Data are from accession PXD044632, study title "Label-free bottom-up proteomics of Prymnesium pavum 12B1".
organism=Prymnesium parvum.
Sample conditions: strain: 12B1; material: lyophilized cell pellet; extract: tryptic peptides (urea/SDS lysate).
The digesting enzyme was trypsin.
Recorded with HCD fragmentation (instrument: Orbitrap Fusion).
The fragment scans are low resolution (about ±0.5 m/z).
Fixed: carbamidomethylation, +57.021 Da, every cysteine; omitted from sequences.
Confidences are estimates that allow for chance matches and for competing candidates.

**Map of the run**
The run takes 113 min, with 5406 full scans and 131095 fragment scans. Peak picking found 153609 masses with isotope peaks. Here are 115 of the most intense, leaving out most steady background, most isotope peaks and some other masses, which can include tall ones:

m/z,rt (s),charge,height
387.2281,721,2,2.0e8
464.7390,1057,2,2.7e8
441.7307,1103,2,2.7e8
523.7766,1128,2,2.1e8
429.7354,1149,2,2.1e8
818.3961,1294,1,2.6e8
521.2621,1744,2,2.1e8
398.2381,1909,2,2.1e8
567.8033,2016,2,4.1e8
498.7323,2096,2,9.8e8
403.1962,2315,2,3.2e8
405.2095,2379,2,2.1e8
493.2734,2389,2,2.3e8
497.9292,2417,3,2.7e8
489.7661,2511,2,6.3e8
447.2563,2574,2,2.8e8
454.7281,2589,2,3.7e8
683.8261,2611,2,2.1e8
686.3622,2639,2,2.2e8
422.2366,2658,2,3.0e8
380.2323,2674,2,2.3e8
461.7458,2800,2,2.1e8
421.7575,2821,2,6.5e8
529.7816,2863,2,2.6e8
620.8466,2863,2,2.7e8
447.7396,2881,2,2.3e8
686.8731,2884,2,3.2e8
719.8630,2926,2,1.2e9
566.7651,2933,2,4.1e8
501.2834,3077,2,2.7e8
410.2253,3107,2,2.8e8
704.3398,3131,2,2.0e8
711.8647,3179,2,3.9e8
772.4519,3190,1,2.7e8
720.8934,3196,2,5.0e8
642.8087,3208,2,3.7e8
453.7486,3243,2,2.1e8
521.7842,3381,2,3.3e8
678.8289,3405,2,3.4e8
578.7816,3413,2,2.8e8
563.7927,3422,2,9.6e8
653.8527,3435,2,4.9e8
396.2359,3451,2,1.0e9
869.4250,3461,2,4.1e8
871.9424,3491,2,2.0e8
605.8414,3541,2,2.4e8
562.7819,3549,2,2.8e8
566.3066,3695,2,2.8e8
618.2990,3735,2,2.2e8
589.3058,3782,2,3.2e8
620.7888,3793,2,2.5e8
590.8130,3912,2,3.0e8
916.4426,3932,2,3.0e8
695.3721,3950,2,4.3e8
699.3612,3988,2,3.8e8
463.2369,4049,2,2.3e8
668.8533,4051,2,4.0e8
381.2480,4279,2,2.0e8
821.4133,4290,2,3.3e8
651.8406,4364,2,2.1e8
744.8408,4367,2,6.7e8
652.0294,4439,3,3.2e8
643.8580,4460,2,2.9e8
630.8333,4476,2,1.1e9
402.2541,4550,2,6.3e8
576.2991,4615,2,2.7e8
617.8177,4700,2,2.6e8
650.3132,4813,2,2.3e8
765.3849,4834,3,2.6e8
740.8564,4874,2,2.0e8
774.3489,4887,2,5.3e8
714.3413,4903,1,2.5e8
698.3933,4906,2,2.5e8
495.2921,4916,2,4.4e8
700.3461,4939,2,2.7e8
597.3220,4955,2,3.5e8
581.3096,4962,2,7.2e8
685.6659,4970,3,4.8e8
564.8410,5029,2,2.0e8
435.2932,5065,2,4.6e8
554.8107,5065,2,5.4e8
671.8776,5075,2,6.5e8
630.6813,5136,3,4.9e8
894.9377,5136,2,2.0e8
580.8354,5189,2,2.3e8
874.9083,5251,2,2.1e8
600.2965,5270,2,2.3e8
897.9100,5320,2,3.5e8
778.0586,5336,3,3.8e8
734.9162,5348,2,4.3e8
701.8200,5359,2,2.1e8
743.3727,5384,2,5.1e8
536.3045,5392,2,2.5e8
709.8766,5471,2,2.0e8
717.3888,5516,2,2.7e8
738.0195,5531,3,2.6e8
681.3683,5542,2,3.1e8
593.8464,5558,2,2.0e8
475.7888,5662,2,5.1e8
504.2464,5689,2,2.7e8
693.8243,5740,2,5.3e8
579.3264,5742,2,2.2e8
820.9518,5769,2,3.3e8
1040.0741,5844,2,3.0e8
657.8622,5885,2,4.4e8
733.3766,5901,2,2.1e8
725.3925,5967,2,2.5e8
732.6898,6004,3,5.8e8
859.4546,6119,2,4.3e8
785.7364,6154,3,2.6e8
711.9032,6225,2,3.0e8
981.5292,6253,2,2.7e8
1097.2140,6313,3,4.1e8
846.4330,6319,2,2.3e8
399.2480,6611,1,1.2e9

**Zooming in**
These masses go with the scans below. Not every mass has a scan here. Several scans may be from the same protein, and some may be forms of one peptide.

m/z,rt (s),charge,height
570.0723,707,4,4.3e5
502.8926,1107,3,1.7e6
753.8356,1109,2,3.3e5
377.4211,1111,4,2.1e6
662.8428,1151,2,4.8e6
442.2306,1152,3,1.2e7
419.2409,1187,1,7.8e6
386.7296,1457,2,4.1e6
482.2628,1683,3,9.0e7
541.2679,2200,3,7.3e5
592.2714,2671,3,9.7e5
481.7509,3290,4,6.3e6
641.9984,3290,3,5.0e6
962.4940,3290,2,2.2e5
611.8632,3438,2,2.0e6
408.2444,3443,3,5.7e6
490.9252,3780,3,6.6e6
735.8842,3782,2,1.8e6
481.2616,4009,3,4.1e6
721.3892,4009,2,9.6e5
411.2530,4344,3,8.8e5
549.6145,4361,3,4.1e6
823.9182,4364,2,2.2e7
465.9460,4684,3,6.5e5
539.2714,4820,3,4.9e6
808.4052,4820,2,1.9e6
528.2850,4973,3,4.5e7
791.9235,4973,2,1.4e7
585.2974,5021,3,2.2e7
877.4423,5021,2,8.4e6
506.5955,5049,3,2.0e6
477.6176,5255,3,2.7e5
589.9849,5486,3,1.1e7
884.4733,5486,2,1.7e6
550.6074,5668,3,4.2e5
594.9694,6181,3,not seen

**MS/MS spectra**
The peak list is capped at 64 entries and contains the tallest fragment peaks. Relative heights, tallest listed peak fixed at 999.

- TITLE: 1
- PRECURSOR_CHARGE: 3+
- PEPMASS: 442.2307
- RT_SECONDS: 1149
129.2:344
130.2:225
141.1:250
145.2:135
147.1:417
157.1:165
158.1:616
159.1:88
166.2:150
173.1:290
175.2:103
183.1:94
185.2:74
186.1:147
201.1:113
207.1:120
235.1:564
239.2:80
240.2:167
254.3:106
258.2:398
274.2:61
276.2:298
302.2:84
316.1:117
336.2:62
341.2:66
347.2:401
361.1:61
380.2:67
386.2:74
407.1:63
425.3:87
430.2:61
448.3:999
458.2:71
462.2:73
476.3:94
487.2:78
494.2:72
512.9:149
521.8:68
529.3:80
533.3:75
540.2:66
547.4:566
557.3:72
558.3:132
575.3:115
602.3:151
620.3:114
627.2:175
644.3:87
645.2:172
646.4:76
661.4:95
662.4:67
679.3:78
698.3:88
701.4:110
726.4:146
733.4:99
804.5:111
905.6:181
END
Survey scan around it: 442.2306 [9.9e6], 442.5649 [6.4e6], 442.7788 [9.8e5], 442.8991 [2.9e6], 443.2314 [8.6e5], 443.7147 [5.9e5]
Interpretation: NAPHTASVVTAEK
Match confidence: very high
From: Glycine cleavage system P protein (AB1Y20_017002, A0AB34I7M3)
Fragment matches:
129.2	y1-H2O
147.1	y1
158.1	a2
186.1	b2
258.2	y2-H2O
274.2	y5 2+
276.2	y2
347.2	y3
448.3	y4
512.9	y10-H2O 2+
521.8	y10 2+
529.3	y5-H2O
547.4	y5
661.4	b7-H2O
679.3	b7
733.4	y7
804.5	y8
905.6	y9

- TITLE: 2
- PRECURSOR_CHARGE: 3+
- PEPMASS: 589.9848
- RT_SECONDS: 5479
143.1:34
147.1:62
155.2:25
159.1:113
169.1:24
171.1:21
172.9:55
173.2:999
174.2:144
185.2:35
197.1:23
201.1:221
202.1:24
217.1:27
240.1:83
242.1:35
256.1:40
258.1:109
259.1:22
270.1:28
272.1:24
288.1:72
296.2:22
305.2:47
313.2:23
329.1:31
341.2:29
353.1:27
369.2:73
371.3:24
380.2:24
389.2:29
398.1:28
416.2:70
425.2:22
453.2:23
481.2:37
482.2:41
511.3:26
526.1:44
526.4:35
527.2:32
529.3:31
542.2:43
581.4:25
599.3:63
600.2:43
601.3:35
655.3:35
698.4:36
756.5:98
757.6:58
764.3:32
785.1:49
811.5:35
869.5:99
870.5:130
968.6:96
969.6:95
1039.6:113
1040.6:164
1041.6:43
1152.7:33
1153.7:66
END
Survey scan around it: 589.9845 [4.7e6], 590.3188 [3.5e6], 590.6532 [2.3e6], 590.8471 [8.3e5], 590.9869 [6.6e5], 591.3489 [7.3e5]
Interpretation: TVSAEQLAVLTEHLEK
Match confidence: very high
From: Transketolase-like pyrimidine-binding domain-containing protein (AB1Y20_007829, A0AB34ISY3)
Fragment matches:
147.1	y1
173.2	a2
201.1	b2
258.1	y2-H2O
270.1	b3-H2O
288.1	b3
341.2	b4-H2O
371.3	y3-H2O
389.2	y3
526.4	y4
599.3	b6-NH3
655.3	y5
756.5	y6
757.6	y6 13C
811.5	b15 2+
869.5	y7
968.6	y8
1039.6	y9
1152.7	y10

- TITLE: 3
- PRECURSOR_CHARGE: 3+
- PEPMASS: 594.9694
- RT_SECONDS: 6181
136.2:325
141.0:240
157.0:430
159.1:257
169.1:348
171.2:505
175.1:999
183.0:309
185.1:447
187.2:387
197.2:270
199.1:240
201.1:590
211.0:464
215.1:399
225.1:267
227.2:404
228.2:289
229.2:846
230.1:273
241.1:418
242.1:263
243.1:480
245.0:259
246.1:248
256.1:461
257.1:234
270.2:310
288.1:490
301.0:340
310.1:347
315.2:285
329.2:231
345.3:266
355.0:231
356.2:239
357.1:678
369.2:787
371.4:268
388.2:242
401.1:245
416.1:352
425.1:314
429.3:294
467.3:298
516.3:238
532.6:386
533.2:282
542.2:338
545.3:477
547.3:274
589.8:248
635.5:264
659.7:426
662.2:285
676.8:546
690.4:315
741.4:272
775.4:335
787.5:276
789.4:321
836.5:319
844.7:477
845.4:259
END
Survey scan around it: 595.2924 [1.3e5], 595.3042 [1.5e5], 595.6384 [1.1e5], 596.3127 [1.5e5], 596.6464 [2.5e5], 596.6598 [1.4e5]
Interpretation: GVVEPPSAAMGELEAAVR
Match confidence: high
From: Uncharacterized protein (AB1Y20_022297, A0AB34JGN7)
Fragment matches:
157.0	b2
175.1	y1
256.1	b3 or y2-H2O
345.3	y3
416.1	y4
545.3	y5
787.5	y7

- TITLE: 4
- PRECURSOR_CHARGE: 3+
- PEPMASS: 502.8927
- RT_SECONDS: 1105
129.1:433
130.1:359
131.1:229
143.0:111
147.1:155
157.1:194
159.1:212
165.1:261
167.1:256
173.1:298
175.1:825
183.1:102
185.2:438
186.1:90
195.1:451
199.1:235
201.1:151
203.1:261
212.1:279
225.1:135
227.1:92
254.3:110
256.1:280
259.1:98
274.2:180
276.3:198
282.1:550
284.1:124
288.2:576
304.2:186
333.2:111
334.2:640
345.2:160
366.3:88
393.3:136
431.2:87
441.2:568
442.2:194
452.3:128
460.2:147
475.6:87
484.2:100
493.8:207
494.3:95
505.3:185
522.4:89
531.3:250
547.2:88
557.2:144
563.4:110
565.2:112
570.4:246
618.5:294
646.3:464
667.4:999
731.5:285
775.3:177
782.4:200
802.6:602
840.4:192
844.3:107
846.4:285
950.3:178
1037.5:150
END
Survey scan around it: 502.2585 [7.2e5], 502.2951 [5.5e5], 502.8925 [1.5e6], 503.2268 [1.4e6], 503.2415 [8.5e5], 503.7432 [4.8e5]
Interpretation: FQGHSPADPEHER
Match confidence: very high
From: Transketolase-like pyrimidine-binding domain-containing protein (AB1Y20_007829, A0AB34ISY3)
Fragment matches:
157.1	y1-H2O
175.1	y1
259.1	b2-NH3
276.3	b2
304.2	y2
333.2	b3
334.2	y5 2+
441.2	y3
442.2	y3 13C
452.3	b4-H2O
475.6	y8 2+
557.2	b5
570.4	y4
667.4	y5
782.4	y6
840.4	b8
950.3	y8
1037.5	y9

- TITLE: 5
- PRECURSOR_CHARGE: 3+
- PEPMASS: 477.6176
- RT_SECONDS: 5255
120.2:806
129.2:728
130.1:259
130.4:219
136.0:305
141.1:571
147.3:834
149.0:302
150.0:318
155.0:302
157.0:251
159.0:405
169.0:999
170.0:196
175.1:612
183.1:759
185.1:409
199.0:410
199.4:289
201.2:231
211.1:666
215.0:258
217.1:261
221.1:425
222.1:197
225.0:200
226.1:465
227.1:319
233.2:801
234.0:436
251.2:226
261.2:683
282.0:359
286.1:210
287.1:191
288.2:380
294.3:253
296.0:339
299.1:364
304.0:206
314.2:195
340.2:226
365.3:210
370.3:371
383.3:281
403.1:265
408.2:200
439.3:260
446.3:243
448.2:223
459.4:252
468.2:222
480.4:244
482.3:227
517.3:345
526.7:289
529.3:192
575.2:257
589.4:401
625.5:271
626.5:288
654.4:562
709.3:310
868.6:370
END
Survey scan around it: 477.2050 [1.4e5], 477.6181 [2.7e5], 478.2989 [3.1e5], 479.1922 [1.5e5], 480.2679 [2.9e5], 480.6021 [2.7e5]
Interpretation: LPAPLATIHAIASR
Match confidence: very high
From: EF-hand domain-containing protein (AB1Y20_022043, A0AB34JI77)
Fragment matches:
175.1	y1
183.1	a2
211.1	b2
314.2	y9 3+
446.3	y4
517.3	y5
526.7	y10 2+
575.2	y11 2+
654.4	y6
868.6	y8

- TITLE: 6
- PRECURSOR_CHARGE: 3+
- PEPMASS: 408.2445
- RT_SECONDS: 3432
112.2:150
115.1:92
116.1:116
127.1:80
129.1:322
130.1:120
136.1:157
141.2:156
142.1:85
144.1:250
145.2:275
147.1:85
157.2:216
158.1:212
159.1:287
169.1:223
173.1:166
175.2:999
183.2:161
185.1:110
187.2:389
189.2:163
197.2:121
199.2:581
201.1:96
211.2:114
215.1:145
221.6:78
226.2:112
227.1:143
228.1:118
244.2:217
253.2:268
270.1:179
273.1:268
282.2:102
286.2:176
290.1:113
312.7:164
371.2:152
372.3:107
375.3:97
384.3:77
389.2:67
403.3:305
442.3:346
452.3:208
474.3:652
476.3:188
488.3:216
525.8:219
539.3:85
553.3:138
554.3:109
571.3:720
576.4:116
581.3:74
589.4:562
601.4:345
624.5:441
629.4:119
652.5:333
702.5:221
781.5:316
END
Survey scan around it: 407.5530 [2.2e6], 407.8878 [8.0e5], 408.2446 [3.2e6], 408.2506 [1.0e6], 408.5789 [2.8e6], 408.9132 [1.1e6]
Interpretation: ATLRPLPALDR
Match confidence: very high
From: Glycine cleavage system P protein (AB1Y20_017002, A0AB34I7M3)
Fragment matches:
145.2	a2
157.2	y1-H2O
173.1	b2
175.2	y1
221.6	b4 2+
270.1	b5 2+
286.2	b3 or y5 2+
290.1	y2
375.3	b7 2+
403.3	y3
442.3	b4
474.3	y4
525.8	y9 2+
539.3	b5
571.3	y5
576.4	y10 2+
652.5	b6
781.5	y7

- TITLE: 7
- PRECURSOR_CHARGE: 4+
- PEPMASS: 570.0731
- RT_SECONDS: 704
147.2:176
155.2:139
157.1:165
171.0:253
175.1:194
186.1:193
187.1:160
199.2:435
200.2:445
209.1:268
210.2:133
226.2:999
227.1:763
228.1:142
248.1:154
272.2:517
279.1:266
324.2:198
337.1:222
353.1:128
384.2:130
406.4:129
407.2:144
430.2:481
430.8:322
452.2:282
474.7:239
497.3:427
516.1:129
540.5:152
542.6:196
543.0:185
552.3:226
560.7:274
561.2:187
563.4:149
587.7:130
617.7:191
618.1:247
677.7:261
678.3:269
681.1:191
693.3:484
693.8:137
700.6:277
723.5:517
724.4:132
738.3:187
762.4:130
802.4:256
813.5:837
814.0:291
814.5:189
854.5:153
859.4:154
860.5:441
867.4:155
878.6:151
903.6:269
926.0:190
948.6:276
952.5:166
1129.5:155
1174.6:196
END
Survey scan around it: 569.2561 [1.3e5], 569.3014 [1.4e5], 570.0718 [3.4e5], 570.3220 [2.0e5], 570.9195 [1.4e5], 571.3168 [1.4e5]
Interpretation: AKPEPKPEPKPEPKPEPKPR selected as M+1
Match confidence: very high
From: Uncharacterized protein (AB1Y20_008391, A0AB34IRA7)
Fragment matches:
175.1	y1
200.2	b2
272.2	y2
497.3	y4
543.0	b10-H2O 2+ or y14 3+
552.3	b10 2+
618.1	y16 3+
693.3	y18 3+
700.6	y12 2+
723.5	y6
724.4	y6 13C
813.5	y14 2+
860.5	b8-NH3
926.0	y16 2+
948.6	y8
1174.6	y10

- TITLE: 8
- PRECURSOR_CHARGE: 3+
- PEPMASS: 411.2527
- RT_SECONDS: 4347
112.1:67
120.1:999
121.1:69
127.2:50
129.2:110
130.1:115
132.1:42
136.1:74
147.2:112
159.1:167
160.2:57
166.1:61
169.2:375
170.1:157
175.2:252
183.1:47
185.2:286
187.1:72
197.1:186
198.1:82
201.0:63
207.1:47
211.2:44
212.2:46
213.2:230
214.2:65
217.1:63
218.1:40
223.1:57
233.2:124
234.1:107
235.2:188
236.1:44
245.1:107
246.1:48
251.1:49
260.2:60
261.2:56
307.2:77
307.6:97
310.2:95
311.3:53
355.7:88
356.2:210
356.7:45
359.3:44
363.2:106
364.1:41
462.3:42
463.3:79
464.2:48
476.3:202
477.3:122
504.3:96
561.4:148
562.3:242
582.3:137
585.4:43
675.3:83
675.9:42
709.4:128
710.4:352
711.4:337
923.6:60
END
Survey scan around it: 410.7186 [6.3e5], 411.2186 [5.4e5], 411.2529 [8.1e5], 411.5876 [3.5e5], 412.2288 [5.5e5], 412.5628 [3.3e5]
Interpretation: LPVLVPHISTR
Match confidence: very high
From: Protein kinase domain-containing protein (AB1Y20_016196, A0AB34IFN7)
Fragment matches:
175.2	y1
183.1	a2
211.2	b2
307.6	y5 2+
310.2	b3 or b6 2+
356.2	y6 2+
363.2	y3
476.3	y4
504.3	b5-H2O
710.4	y6

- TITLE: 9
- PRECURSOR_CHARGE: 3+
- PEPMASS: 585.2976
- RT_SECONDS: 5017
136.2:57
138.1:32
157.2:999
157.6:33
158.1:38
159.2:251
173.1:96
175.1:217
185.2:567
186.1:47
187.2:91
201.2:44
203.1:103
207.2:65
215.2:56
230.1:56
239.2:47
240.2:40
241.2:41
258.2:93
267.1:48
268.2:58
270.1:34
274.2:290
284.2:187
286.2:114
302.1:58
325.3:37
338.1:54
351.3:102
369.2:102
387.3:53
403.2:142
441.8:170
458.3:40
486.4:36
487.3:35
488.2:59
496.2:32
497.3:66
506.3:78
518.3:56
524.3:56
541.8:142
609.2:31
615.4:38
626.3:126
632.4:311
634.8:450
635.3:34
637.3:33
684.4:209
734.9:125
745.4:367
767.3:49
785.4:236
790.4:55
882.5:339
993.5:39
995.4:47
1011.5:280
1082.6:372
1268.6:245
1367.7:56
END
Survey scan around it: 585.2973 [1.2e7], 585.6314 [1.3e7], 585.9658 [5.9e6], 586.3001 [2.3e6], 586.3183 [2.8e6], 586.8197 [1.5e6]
Interpretation: ALTTVWAEHLNDEVR
Match confidence: very high
From: 60S ribosomal protein L3 (AB1Y20_021174, A0AB34JLI9)
Fragment matches:
157.2	a2 or y1-H2O
159.2	imm. W
175.1	y1
185.2	b2
258.2	a3
268.2	b3-H2O
274.2	y2
286.2	b3
369.2	b4-H2O
387.3	b4
403.2	y3
441.8	y7 2+
458.3	a5
486.4	b5
506.3	y8 2+
518.3	y4
541.8	y9 2+
615.4	y5-NH3
626.3	y10-NH3 2+ or y10-H2O 2+
632.4	y5
634.8	y10 2+
684.4	y11 2+
734.9	y12 2+
745.4	y6
785.4	y13 2+
790.4	b14 2+
882.5	y7
993.5	y8-H2O
1011.5	y8
1082.6	y9
1268.6	y10
1367.7	y11

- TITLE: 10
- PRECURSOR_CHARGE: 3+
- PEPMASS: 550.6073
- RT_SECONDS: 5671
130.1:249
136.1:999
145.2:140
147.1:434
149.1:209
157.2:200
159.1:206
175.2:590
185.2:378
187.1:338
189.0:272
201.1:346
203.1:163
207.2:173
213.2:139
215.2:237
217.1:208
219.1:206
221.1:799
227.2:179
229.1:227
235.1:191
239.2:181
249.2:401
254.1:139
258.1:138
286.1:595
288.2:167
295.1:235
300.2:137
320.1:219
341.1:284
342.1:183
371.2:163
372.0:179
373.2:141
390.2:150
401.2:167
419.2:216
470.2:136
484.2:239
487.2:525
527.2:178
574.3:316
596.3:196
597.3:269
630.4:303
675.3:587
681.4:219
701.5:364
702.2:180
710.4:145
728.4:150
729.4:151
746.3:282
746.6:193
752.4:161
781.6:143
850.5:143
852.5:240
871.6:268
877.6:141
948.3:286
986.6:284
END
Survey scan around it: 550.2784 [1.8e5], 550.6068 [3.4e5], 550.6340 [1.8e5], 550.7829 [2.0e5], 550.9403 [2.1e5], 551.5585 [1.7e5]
Interpretation: STITDALAMATSPQSR
Match confidence: very high
From: Glycosyltransferase 61 catalytic domain-containing protein (AB1Y20_011694, A0AB34IJ47)
Fragment matches:
175.2	y1
189.0	b2
390.2	y3
470.2	y4-NH3
487.2	y4
574.3	y5
675.3	y6
702.2	b7
728.4	y7-H2O
729.4	b15-H2O 2+ or y7-NH3
746.3	y7
948.3	y9

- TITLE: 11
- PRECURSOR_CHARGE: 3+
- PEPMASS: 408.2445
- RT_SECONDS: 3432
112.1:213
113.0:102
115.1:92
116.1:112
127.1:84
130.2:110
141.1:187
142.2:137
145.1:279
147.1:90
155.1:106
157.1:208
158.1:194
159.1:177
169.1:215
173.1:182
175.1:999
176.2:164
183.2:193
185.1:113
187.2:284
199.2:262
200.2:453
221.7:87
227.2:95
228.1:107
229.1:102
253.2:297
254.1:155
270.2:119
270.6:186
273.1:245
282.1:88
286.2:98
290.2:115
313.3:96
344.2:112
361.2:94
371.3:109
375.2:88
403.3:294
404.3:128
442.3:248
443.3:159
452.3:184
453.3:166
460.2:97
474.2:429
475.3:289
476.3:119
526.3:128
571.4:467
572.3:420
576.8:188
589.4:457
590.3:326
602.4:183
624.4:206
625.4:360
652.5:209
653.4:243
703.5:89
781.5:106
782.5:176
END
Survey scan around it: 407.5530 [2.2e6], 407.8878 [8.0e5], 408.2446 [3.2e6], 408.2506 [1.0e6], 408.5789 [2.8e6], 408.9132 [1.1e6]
Same precursor as scan 6 and at about the same time. Shared peaks include scan 6's b6, b7 2+, y1, y2, y3, y4, y5 and y7.
Interpretation: ATLRPLPALDR
Match confidence: very high
From: Glycine cleavage system P protein (AB1Y20_017002, A0AB34I7M3)
Fragment matches:
155.1	b2-H2O
157.1	y1-H2O
173.1	b2
175.1	y1
221.7	b4 2+
270.2	b5 2+
273.1	y2-NH3
286.2	b3 or y5 2+
290.2	y2
375.2	b7 2+
403.3	y3
442.3	b4
474.2	y4
571.4	y5
652.5	b6
781.5	y7

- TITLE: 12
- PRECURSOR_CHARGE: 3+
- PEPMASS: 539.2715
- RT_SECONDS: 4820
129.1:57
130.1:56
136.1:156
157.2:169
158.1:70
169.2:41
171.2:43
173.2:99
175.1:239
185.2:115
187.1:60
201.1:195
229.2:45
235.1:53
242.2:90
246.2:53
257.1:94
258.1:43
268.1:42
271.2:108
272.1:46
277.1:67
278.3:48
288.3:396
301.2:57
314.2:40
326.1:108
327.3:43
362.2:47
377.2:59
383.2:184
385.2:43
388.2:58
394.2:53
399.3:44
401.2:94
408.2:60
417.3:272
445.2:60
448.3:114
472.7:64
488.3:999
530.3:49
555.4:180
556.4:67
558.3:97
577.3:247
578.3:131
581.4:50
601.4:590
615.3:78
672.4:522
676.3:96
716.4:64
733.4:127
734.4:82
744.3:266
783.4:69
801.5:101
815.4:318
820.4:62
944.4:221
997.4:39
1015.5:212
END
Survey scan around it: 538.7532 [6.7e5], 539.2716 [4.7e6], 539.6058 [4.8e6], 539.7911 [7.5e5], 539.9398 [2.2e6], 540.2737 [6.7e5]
Interpretation: YSHGLGEAEALAELR
Match confidence: very high
From: Glycine cleavage system P protein (AB1Y20_017002, A0AB34I7M3)
Fragment matches:
136.1	imm. Y
157.2	y1-H2O
175.1	y1
271.2	y2-NH3
288.3	y2
301.2	y5 2+
388.2	b3
401.2	y7 2+
408.2	b8 2+
417.3	y3
445.2	b4
472.7	b9 2+
488.3	y4
558.3	b5
601.4	y5
615.3	b6
672.4	y6
744.3	b7
783.4	y7-H2O
801.5	y7
815.4	b8
944.4	b9
1015.5	b10

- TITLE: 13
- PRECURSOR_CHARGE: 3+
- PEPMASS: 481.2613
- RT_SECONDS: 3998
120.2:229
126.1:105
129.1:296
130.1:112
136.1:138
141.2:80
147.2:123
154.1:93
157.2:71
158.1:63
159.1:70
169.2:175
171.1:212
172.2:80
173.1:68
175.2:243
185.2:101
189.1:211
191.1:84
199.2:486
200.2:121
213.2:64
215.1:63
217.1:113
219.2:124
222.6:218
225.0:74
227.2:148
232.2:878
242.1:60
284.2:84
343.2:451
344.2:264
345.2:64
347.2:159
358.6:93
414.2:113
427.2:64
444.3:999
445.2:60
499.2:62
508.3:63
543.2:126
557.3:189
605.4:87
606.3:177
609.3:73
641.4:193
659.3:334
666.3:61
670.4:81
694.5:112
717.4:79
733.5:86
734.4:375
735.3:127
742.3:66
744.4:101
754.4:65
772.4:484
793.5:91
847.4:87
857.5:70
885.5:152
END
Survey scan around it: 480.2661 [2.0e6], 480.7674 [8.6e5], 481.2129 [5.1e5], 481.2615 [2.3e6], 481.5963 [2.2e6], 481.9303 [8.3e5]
Interpretation: LYHSSALLLPDGR
Match confidence: very high
From: Galactose oxidase-like Early set domain-containing protein (AB1Y20_017214, A0AB34IB56)
Fragment matches:
136.1	imm. Y
157.2	y1-H2O
175.2	y1
215.1	y2-NH3
222.6	y4 2+
232.2	y2
347.2	y3
414.2	b3
427.2	y4-NH3
444.3	y4
445.2	y4 13C
557.3	y5
606.3	b11 2+
659.3	b6
670.4	y6
754.4	b7-H2O
772.4	b7
885.5	b8

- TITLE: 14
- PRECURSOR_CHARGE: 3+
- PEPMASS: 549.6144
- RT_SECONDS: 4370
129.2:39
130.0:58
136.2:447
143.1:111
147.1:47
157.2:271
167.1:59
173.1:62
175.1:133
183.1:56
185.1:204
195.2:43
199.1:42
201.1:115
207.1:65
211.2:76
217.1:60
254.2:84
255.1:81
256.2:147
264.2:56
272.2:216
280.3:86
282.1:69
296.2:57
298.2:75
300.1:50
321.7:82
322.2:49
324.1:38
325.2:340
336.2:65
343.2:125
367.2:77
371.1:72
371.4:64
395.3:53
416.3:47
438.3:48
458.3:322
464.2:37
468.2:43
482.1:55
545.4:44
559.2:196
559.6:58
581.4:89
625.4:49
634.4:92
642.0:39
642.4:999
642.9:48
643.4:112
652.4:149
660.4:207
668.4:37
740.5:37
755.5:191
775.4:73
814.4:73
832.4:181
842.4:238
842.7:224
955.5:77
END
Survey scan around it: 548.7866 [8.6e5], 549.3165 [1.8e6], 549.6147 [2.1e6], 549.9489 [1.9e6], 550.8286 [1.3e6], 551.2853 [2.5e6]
Interpretation: SPPSIVAYGDTTSVPR
Match confidence: very high
From: Mitochondrial-processing peptidase subunit alpha (AB1Y20_007074, A0AB34J273)
Fragment matches:
136.2	imm. Y
157.2	a2 or y1-H2O
167.1	b2-H2O
175.1	y1
185.1	b2
254.2	a3 or y2-H2O
264.2	b3-H2O
272.2	y2
280.3	y5 2+
282.1	b3
458.3	y4
559.2	y5
581.4	b6
634.4	b7-H2O
642.4	y6-H2O
652.4	b7
660.4	y6
775.4	y7
832.4	y8

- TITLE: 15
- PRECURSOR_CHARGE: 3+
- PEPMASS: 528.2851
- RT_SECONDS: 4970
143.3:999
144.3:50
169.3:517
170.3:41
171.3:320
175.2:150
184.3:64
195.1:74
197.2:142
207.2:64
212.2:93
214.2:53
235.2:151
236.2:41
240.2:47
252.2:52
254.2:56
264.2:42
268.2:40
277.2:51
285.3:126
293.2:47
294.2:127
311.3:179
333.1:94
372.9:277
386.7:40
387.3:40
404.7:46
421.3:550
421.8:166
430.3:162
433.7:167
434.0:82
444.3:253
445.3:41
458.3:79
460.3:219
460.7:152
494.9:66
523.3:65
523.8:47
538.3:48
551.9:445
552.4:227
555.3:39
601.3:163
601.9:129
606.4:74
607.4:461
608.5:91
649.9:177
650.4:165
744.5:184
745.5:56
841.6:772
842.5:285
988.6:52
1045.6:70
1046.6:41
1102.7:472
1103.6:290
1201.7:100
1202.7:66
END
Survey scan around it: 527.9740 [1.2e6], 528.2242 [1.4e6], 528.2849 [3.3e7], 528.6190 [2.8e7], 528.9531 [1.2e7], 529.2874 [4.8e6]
Interpretation: GINPVGGFPHYGLVR
Match confidence: very high
From: 60S ribosomal protein L3 (AB1Y20_021174, A0AB34JLI9)
Fragment matches:
143.3	a2 or b3 2+
171.3	b2
175.2	y1
268.2	b3-NH3
285.3	b3
372.9	y6 2+
387.3	y3
421.3	y7 2+
433.7	y12 3+
444.3	y4
445.3	y4 13C
494.9	y8 2+
523.3	y9 2+
538.3	b6
551.9	y10 2+
601.3	y11 2+
607.4	y5
608.5	y5 13C
649.9	y12 2+
744.5	y6
745.5	y6 13C
841.6	y7
842.5	y7 13C
988.6	y8
1045.6	y9
1046.6	y9 13C
1102.7	y10
1103.6	y10 13C
1201.7	y11
1202.7	y11 13C

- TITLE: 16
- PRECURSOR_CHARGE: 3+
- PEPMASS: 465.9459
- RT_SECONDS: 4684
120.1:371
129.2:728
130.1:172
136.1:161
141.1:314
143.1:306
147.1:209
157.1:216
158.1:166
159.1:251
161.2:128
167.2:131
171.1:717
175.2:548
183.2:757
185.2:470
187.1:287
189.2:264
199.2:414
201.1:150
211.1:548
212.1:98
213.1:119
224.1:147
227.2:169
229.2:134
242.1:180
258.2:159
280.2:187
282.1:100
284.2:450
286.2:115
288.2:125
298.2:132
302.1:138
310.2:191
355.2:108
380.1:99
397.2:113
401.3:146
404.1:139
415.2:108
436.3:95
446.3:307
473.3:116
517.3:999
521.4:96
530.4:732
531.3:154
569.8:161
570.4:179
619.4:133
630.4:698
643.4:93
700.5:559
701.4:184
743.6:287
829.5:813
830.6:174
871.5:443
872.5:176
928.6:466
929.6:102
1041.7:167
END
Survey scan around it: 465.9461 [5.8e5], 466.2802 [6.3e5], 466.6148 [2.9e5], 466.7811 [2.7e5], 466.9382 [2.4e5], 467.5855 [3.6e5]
Interpretation: LGSPLVEGLGGLKR
Match confidence: very high
From: Leucine-rich repeat-containing protein 57 (AB1Y20_006077, A0AB34J1L5)
Fragment matches:
143.1	a2
157.1	y1-H2O
171.1	b2
175.2	y1
258.2	b3
286.2	y2-NH3
355.2	b4
415.2	y8 2+
473.3	y4
521.4	y10 2+
530.4	y5
531.3	y5 13C
569.8	y11 2+
643.4	y6
700.5	y7
701.4	y7 13C
829.5	y8
830.6	y8 13C
928.6	y9
929.6	y9 13C
1041.7	y10

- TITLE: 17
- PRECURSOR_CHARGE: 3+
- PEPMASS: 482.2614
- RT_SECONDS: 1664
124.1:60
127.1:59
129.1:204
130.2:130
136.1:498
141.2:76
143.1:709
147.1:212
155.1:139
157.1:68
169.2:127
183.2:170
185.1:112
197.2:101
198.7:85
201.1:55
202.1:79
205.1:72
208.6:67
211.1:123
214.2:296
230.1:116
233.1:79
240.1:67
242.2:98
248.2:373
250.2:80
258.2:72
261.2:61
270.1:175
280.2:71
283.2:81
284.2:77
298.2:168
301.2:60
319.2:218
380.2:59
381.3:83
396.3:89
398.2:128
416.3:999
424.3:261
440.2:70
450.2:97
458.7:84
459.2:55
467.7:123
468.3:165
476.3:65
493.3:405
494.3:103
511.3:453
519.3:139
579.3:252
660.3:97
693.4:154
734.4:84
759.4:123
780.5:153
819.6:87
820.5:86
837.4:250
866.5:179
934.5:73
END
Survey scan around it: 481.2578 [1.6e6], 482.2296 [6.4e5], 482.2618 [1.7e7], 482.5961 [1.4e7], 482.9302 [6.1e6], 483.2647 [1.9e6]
Interpretation: no peptide assigned

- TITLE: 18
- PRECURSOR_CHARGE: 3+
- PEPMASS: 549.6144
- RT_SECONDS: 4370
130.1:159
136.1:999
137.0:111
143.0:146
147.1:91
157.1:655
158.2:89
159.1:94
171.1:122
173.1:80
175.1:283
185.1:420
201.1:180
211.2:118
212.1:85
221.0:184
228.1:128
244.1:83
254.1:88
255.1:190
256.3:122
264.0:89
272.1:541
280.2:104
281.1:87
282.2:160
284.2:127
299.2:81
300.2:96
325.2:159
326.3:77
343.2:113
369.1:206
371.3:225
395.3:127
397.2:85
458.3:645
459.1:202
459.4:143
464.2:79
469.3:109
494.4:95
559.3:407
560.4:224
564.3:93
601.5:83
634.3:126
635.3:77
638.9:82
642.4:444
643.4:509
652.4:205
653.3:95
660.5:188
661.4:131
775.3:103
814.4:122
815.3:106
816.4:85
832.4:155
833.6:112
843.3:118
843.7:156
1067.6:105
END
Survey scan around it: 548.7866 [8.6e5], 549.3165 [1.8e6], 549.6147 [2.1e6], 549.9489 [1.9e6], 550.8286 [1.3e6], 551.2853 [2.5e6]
Same precursor as scan 14 and at about the same time. The peaks in common include that scan's b7, y1, y2, y4, y5, y5 2+, y7 and y8.
Interpretation: SPPSIVAYGDTTSVPR
Match confidence: very high
From: Mitochondrial-processing peptidase subunit alpha (AB1Y20_007074, A0AB34J273)
Fragment matches:
136.1	imm. Y
157.1	a2 or y1-H2O
175.1	y1
185.1	b2
254.1	a3 or y2-H2O
272.1	y2
280.2	y5 2+
282.2	b3
371.3	y3
458.3	y4
459.1	y4 13C
464.2	b5-H2O
494.4	b10 2+
559.3	y5
634.3	b7-H2O
638.9	b13 2+
642.4	y6-H2O
652.4	b7
653.3	b7 13C
775.3	y7
814.4	y8-H2O
832.4	y8

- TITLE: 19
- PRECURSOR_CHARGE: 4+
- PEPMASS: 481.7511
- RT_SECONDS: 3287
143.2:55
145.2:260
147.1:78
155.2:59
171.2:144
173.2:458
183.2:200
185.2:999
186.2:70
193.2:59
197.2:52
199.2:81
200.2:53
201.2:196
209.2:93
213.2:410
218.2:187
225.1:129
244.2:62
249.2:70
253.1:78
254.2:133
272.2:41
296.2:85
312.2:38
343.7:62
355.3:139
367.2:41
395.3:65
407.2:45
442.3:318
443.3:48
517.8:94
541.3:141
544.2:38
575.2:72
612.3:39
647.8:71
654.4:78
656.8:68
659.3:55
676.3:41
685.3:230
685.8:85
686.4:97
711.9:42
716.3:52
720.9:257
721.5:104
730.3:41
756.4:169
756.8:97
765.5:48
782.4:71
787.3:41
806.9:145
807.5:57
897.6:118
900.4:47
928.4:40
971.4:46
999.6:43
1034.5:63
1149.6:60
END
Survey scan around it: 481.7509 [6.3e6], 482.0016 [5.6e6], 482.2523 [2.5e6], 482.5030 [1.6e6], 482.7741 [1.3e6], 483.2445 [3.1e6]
Interpretation: LVVTAAGYDHDQLVSHAK
Match confidence: very high
From: Mitochondrial-processing peptidase subunit alpha (AB1Y20_007074, A0AB34J273)
Fragment matches:
147.1	y1
185.2	a2
201.2	y2-NH3
213.2	b2
218.2	y2
312.2	b3
355.3	y3
395.3	b4-H2O
442.3	y4
443.3	y4 13C
517.8	y9 2+
541.3	y5
575.2	y10 2+
612.3	b7
654.4	y6
656.8	y11 2+
685.3	y12 2+
711.9	y13-H2O 2+
720.9	y13 2+
756.4	y14 2+
765.5	y7-NH3
782.4	y7
806.9	y15 2+
897.6	y8
1034.5	y9
1149.6	y10

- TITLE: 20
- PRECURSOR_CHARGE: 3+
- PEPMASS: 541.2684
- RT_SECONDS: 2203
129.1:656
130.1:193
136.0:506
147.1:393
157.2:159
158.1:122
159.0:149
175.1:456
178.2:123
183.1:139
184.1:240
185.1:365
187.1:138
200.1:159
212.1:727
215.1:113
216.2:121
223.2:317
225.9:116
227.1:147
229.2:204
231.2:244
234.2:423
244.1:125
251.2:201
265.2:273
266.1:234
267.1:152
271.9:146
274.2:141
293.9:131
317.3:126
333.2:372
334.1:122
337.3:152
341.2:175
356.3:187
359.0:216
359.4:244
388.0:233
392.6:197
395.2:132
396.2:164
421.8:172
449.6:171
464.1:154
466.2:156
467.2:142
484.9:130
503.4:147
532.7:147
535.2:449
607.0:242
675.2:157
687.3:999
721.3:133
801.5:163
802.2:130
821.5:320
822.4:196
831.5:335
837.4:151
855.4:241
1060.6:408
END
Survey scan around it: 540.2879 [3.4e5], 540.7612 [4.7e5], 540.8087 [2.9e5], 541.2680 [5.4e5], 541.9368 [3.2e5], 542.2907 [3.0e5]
Interpretation: KHATDTFTNAAMVSK
Match confidence: very high
From: Glycosyl transferase family 1 domain-containing protein (AB1Y20_005639, A0AB34J6M2)
Fragment matches:
129.1	y1-H2O
147.1	y1
216.2	y2-H2O
234.2	y2
333.2	y3
337.3	b3
464.1	y4
484.9	y9 2+
801.5	b7
821.5	y8
822.4	y8 13C

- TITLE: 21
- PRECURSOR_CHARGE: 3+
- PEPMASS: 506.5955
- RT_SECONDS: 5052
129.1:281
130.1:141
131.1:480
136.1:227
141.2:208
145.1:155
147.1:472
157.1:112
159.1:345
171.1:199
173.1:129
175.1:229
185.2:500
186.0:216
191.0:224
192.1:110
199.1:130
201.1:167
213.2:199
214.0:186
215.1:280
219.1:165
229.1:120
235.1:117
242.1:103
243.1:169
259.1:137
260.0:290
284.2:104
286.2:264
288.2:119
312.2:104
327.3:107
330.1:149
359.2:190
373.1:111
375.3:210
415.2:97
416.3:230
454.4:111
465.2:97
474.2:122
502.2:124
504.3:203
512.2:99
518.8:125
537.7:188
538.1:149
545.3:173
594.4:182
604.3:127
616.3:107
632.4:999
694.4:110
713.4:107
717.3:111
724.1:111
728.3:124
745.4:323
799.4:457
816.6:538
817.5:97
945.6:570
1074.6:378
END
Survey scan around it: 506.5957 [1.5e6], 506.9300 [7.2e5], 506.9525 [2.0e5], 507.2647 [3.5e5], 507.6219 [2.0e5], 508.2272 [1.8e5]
Interpretation: ASGDLEEAISELRK
Match confidence: very high
From: Elongation factor Ts, mitochondrial (AB1Y20_003886, A0AB34J8J9)
Fragment matches:
129.1	y1-H2O
131.1	a2
147.1	y1
159.1	b2
286.2	y2-NH3
359.2	y9 3+
416.3	y3
537.7	y9 2+
545.3	y4 or a6
594.4	y10 2+
632.4	y5
724.1	y13 2+
745.4	y6
816.6	y7
817.5	y7 13C
945.6	y8
1074.6	y9

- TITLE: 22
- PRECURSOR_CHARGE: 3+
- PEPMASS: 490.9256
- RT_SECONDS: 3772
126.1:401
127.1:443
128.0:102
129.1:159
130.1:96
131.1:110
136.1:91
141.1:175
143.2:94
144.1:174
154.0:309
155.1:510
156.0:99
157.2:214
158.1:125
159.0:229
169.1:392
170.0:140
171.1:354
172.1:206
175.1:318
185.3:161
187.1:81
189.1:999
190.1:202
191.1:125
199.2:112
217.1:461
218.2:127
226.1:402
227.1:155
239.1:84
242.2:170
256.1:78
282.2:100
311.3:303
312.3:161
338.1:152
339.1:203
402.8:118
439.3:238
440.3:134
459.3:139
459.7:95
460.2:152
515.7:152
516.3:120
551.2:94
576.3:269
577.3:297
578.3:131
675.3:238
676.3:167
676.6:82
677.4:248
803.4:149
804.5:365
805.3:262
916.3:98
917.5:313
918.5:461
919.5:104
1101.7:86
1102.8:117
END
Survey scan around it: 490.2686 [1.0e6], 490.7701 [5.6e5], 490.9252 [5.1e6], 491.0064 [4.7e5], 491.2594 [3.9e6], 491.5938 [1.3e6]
Interpretation: SEGPAILQVHTYR
Match confidence: very high
From: Transketolase-like pyrimidine-binding domain-containing protein (AB1Y20_007829, A0AB34ISY3)
Fragment matches:
136.1	imm. Y
157.2	y1-H2O
175.1	y1
189.1	a2
199.2	b2-H2O
217.1	b2
256.1	b3-H2O
338.1	y2
439.3	y3
576.3	y4
675.3	y5
803.4	y6

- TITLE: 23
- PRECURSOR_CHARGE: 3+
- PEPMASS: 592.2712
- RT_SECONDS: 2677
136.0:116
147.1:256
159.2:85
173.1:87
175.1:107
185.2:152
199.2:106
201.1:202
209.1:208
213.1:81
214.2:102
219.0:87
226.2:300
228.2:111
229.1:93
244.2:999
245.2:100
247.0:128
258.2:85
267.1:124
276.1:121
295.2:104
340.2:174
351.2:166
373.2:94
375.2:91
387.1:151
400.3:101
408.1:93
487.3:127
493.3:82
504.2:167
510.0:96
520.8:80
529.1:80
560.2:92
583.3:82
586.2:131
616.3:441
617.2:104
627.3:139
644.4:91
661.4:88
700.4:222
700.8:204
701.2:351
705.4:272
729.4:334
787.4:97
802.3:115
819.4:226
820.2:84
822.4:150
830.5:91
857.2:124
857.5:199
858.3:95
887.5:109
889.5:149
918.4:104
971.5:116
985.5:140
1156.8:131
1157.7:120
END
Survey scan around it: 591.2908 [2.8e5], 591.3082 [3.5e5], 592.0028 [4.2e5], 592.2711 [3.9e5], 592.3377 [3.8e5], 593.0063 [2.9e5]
Interpretation: AHMM[+15.9949]EIQVNGGSVEEK
Match confidence: moderate
Alternatives: AHM[+15.9949]MEIQVNGGSVEEK [very low]
The doubt is over which residue is modified.
From: 60S ribosomal protein L3 (AB1Y20_021174, A0AB34JLI9)
Fragment matches (top candidate):
147.1	y1
209.1	b2
244.2	b4 2+
258.2	y2-H2O
276.1	y2
340.2	b3
487.3	y4-NH3 or b4
504.2	y4
616.3	b5
617.2	b5 13C
627.3	b12-H2O 2+
705.4	y7
729.4	b6
819.4	y8
820.2	y8 13C
857.5	b7
918.4	y9

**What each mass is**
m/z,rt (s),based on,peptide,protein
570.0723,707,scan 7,AKPEPKPEPKPEPKPEPKPR selected as M+1,Uncharacterized protein (A0AB34IRA7)
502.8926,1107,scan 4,FQGHSPADPEHER,Transketolase-like pyrimidine-binding domain-containing protein (A0AB34ISY3)
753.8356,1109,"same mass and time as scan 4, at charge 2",FQGHSPADPEHER,Transketolase-like pyrimidine-binding domain-containing protein (A0AB34ISY3)
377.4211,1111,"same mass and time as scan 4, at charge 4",FQGHSPADPEHER,Transketolase-like pyrimidine-binding domain-containing protein (A0AB34ISY3)
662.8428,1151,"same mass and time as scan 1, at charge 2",NAPHTASVVTAEK,Glycine cleavage system P protein (A0AB34I7M3)
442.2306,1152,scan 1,NAPHTASVVTAEK,Glycine cleavage system P protein (A0AB34I7M3)
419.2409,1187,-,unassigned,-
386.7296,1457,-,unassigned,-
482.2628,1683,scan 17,unassigned,-
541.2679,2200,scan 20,KHATDTFTNAAMVSK,Glycosyl transferase family 1 domain-containing protein (A0AB34J6M2)
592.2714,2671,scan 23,AHMM[+15.9949]EIQVNGGSVEEK (site uncertain),60S ribosomal protein L3 (A0AB34JLI9)
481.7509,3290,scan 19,LVVTAAGYDHDQLVSHAK,Mitochondrial-processing peptidase subunit alpha (A0AB34J273)
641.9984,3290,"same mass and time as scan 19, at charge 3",LVVTAAGYDHDQLVSHAK,Mitochondrial-processing peptidase subunit alpha (A0AB34J273)
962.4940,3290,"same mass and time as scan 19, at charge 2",LVVTAAGYDHDQLVSHAK,Mitochondrial-processing peptidase subunit alpha (A0AB34J273)
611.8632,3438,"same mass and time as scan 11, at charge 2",ATLRPLPALDR,Glycine cleavage system P protein (A0AB34I7M3)
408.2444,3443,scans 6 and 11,ATLRPLPALDR,Glycine cleavage system P protein (A0AB34I7M3)
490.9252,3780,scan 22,SEGPAILQVHTYR,Transketolase-like pyrimidine-binding domain-containing protein (A0AB34ISY3)
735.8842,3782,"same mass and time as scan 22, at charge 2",SEGPAILQVHTYR,Transketolase-like pyrimidine-binding domain-containing protein (A0AB34ISY3)
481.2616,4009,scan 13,LYHSSALLLPDGR,Galactose oxidase-like Early set domain-containing protein (A0AB34IB56)
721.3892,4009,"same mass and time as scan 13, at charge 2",LYHSSALLLPDGR,Galactose oxidase-like Early set domain-containing protein (A0AB34IB56)
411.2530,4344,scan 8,LPVLVPHISTR,Protein kinase domain-containing protein (A0AB34IFN7)
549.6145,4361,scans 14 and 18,SPPSIVAYGDTTSVPR,Mitochondrial-processing peptidase subunit alpha (A0AB34J273)
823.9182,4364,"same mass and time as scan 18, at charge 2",SPPSIVAYGDTTSVPR,Mitochondrial-processing peptidase subunit alpha (A0AB34J273)
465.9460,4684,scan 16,LGSPLVEGLGGLKR,Leucine-rich repeat-containing protein 57 (A0AB34J1L5)
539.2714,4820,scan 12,YSHGLGEAEALAELR,Glycine cleavage system P protein (A0AB34I7M3)
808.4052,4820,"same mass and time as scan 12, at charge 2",YSHGLGEAEALAELR,Glycine cleavage system P protein (A0AB34I7M3)
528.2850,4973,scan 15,GINPVGGFPHYGLVR,60S ribosomal protein L3 (A0AB34JLI9)
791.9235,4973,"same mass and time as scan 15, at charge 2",GINPVGGFPHYGLVR,60S ribosomal protein L3 (A0AB34JLI9)
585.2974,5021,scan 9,ALTTVWAEHLNDEVR,60S ribosomal protein L3 (A0AB34JLI9)
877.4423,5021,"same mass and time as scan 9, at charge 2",ALTTVWAEHLNDEVR,60S ribosomal protein L3 (A0AB34JLI9)
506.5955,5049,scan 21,ASGDLEEAISELRK,"Elongation factor Ts, mitochondrial (A0AB34J8J9)"
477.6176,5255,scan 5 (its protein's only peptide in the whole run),LPAPLATIHAIASR,EF-hand domain-containing protein (A0AB34JI77) (rests on one peptide)
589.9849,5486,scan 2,TVSAEQLAVLTEHLEK,Transketolase-like pyrimidine-binding domain-containing protein (A0AB34ISY3)
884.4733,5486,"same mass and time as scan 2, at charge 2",TVSAEQLAVLTEHLEK,Transketolase-like pyrimidine-binding domain-containing protein (A0AB34ISY3)
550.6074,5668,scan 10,STITDALAMATSPQSR,Glycosyltransferase 61 catalytic domain-containing protein (A0AB34IJ47)
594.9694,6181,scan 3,GVVEPPSAAMGELEAAVR,Uncharacterized protein (A0AB34JGN7)

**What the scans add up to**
- Scans 1, 6, 11 and 12: 3 peptides of Glycine cleavage system P protein (AB1Y20_017002, A0AB34I7M3). These scans cover residues 12-22, 70-84 and 909-921 of its 980 residues.
- Scans 2, 4 and 22: 3 peptides of Transketolase-like pyrimidine-binding domain-containing protein (AB1Y20_007829, A0AB34ISY3). These scans cover residues 326-351 and 442-457 of its 799 residues.
- Scans 9, 15 and 23: 3 peptides of 60S ribosomal protein L3 (AB1Y20_021174, A0AB34JLI9). These scans cover residues 101-115, 176-191 and 304-318 of its 389 residues.
- Scans 14, 18 and 19: 2 peptides of Mitochondrial-processing peptidase subunit alpha (AB1Y20_007074, A0AB34J273). These scans cover residues 232-249 and 451-466 of its 475 residues.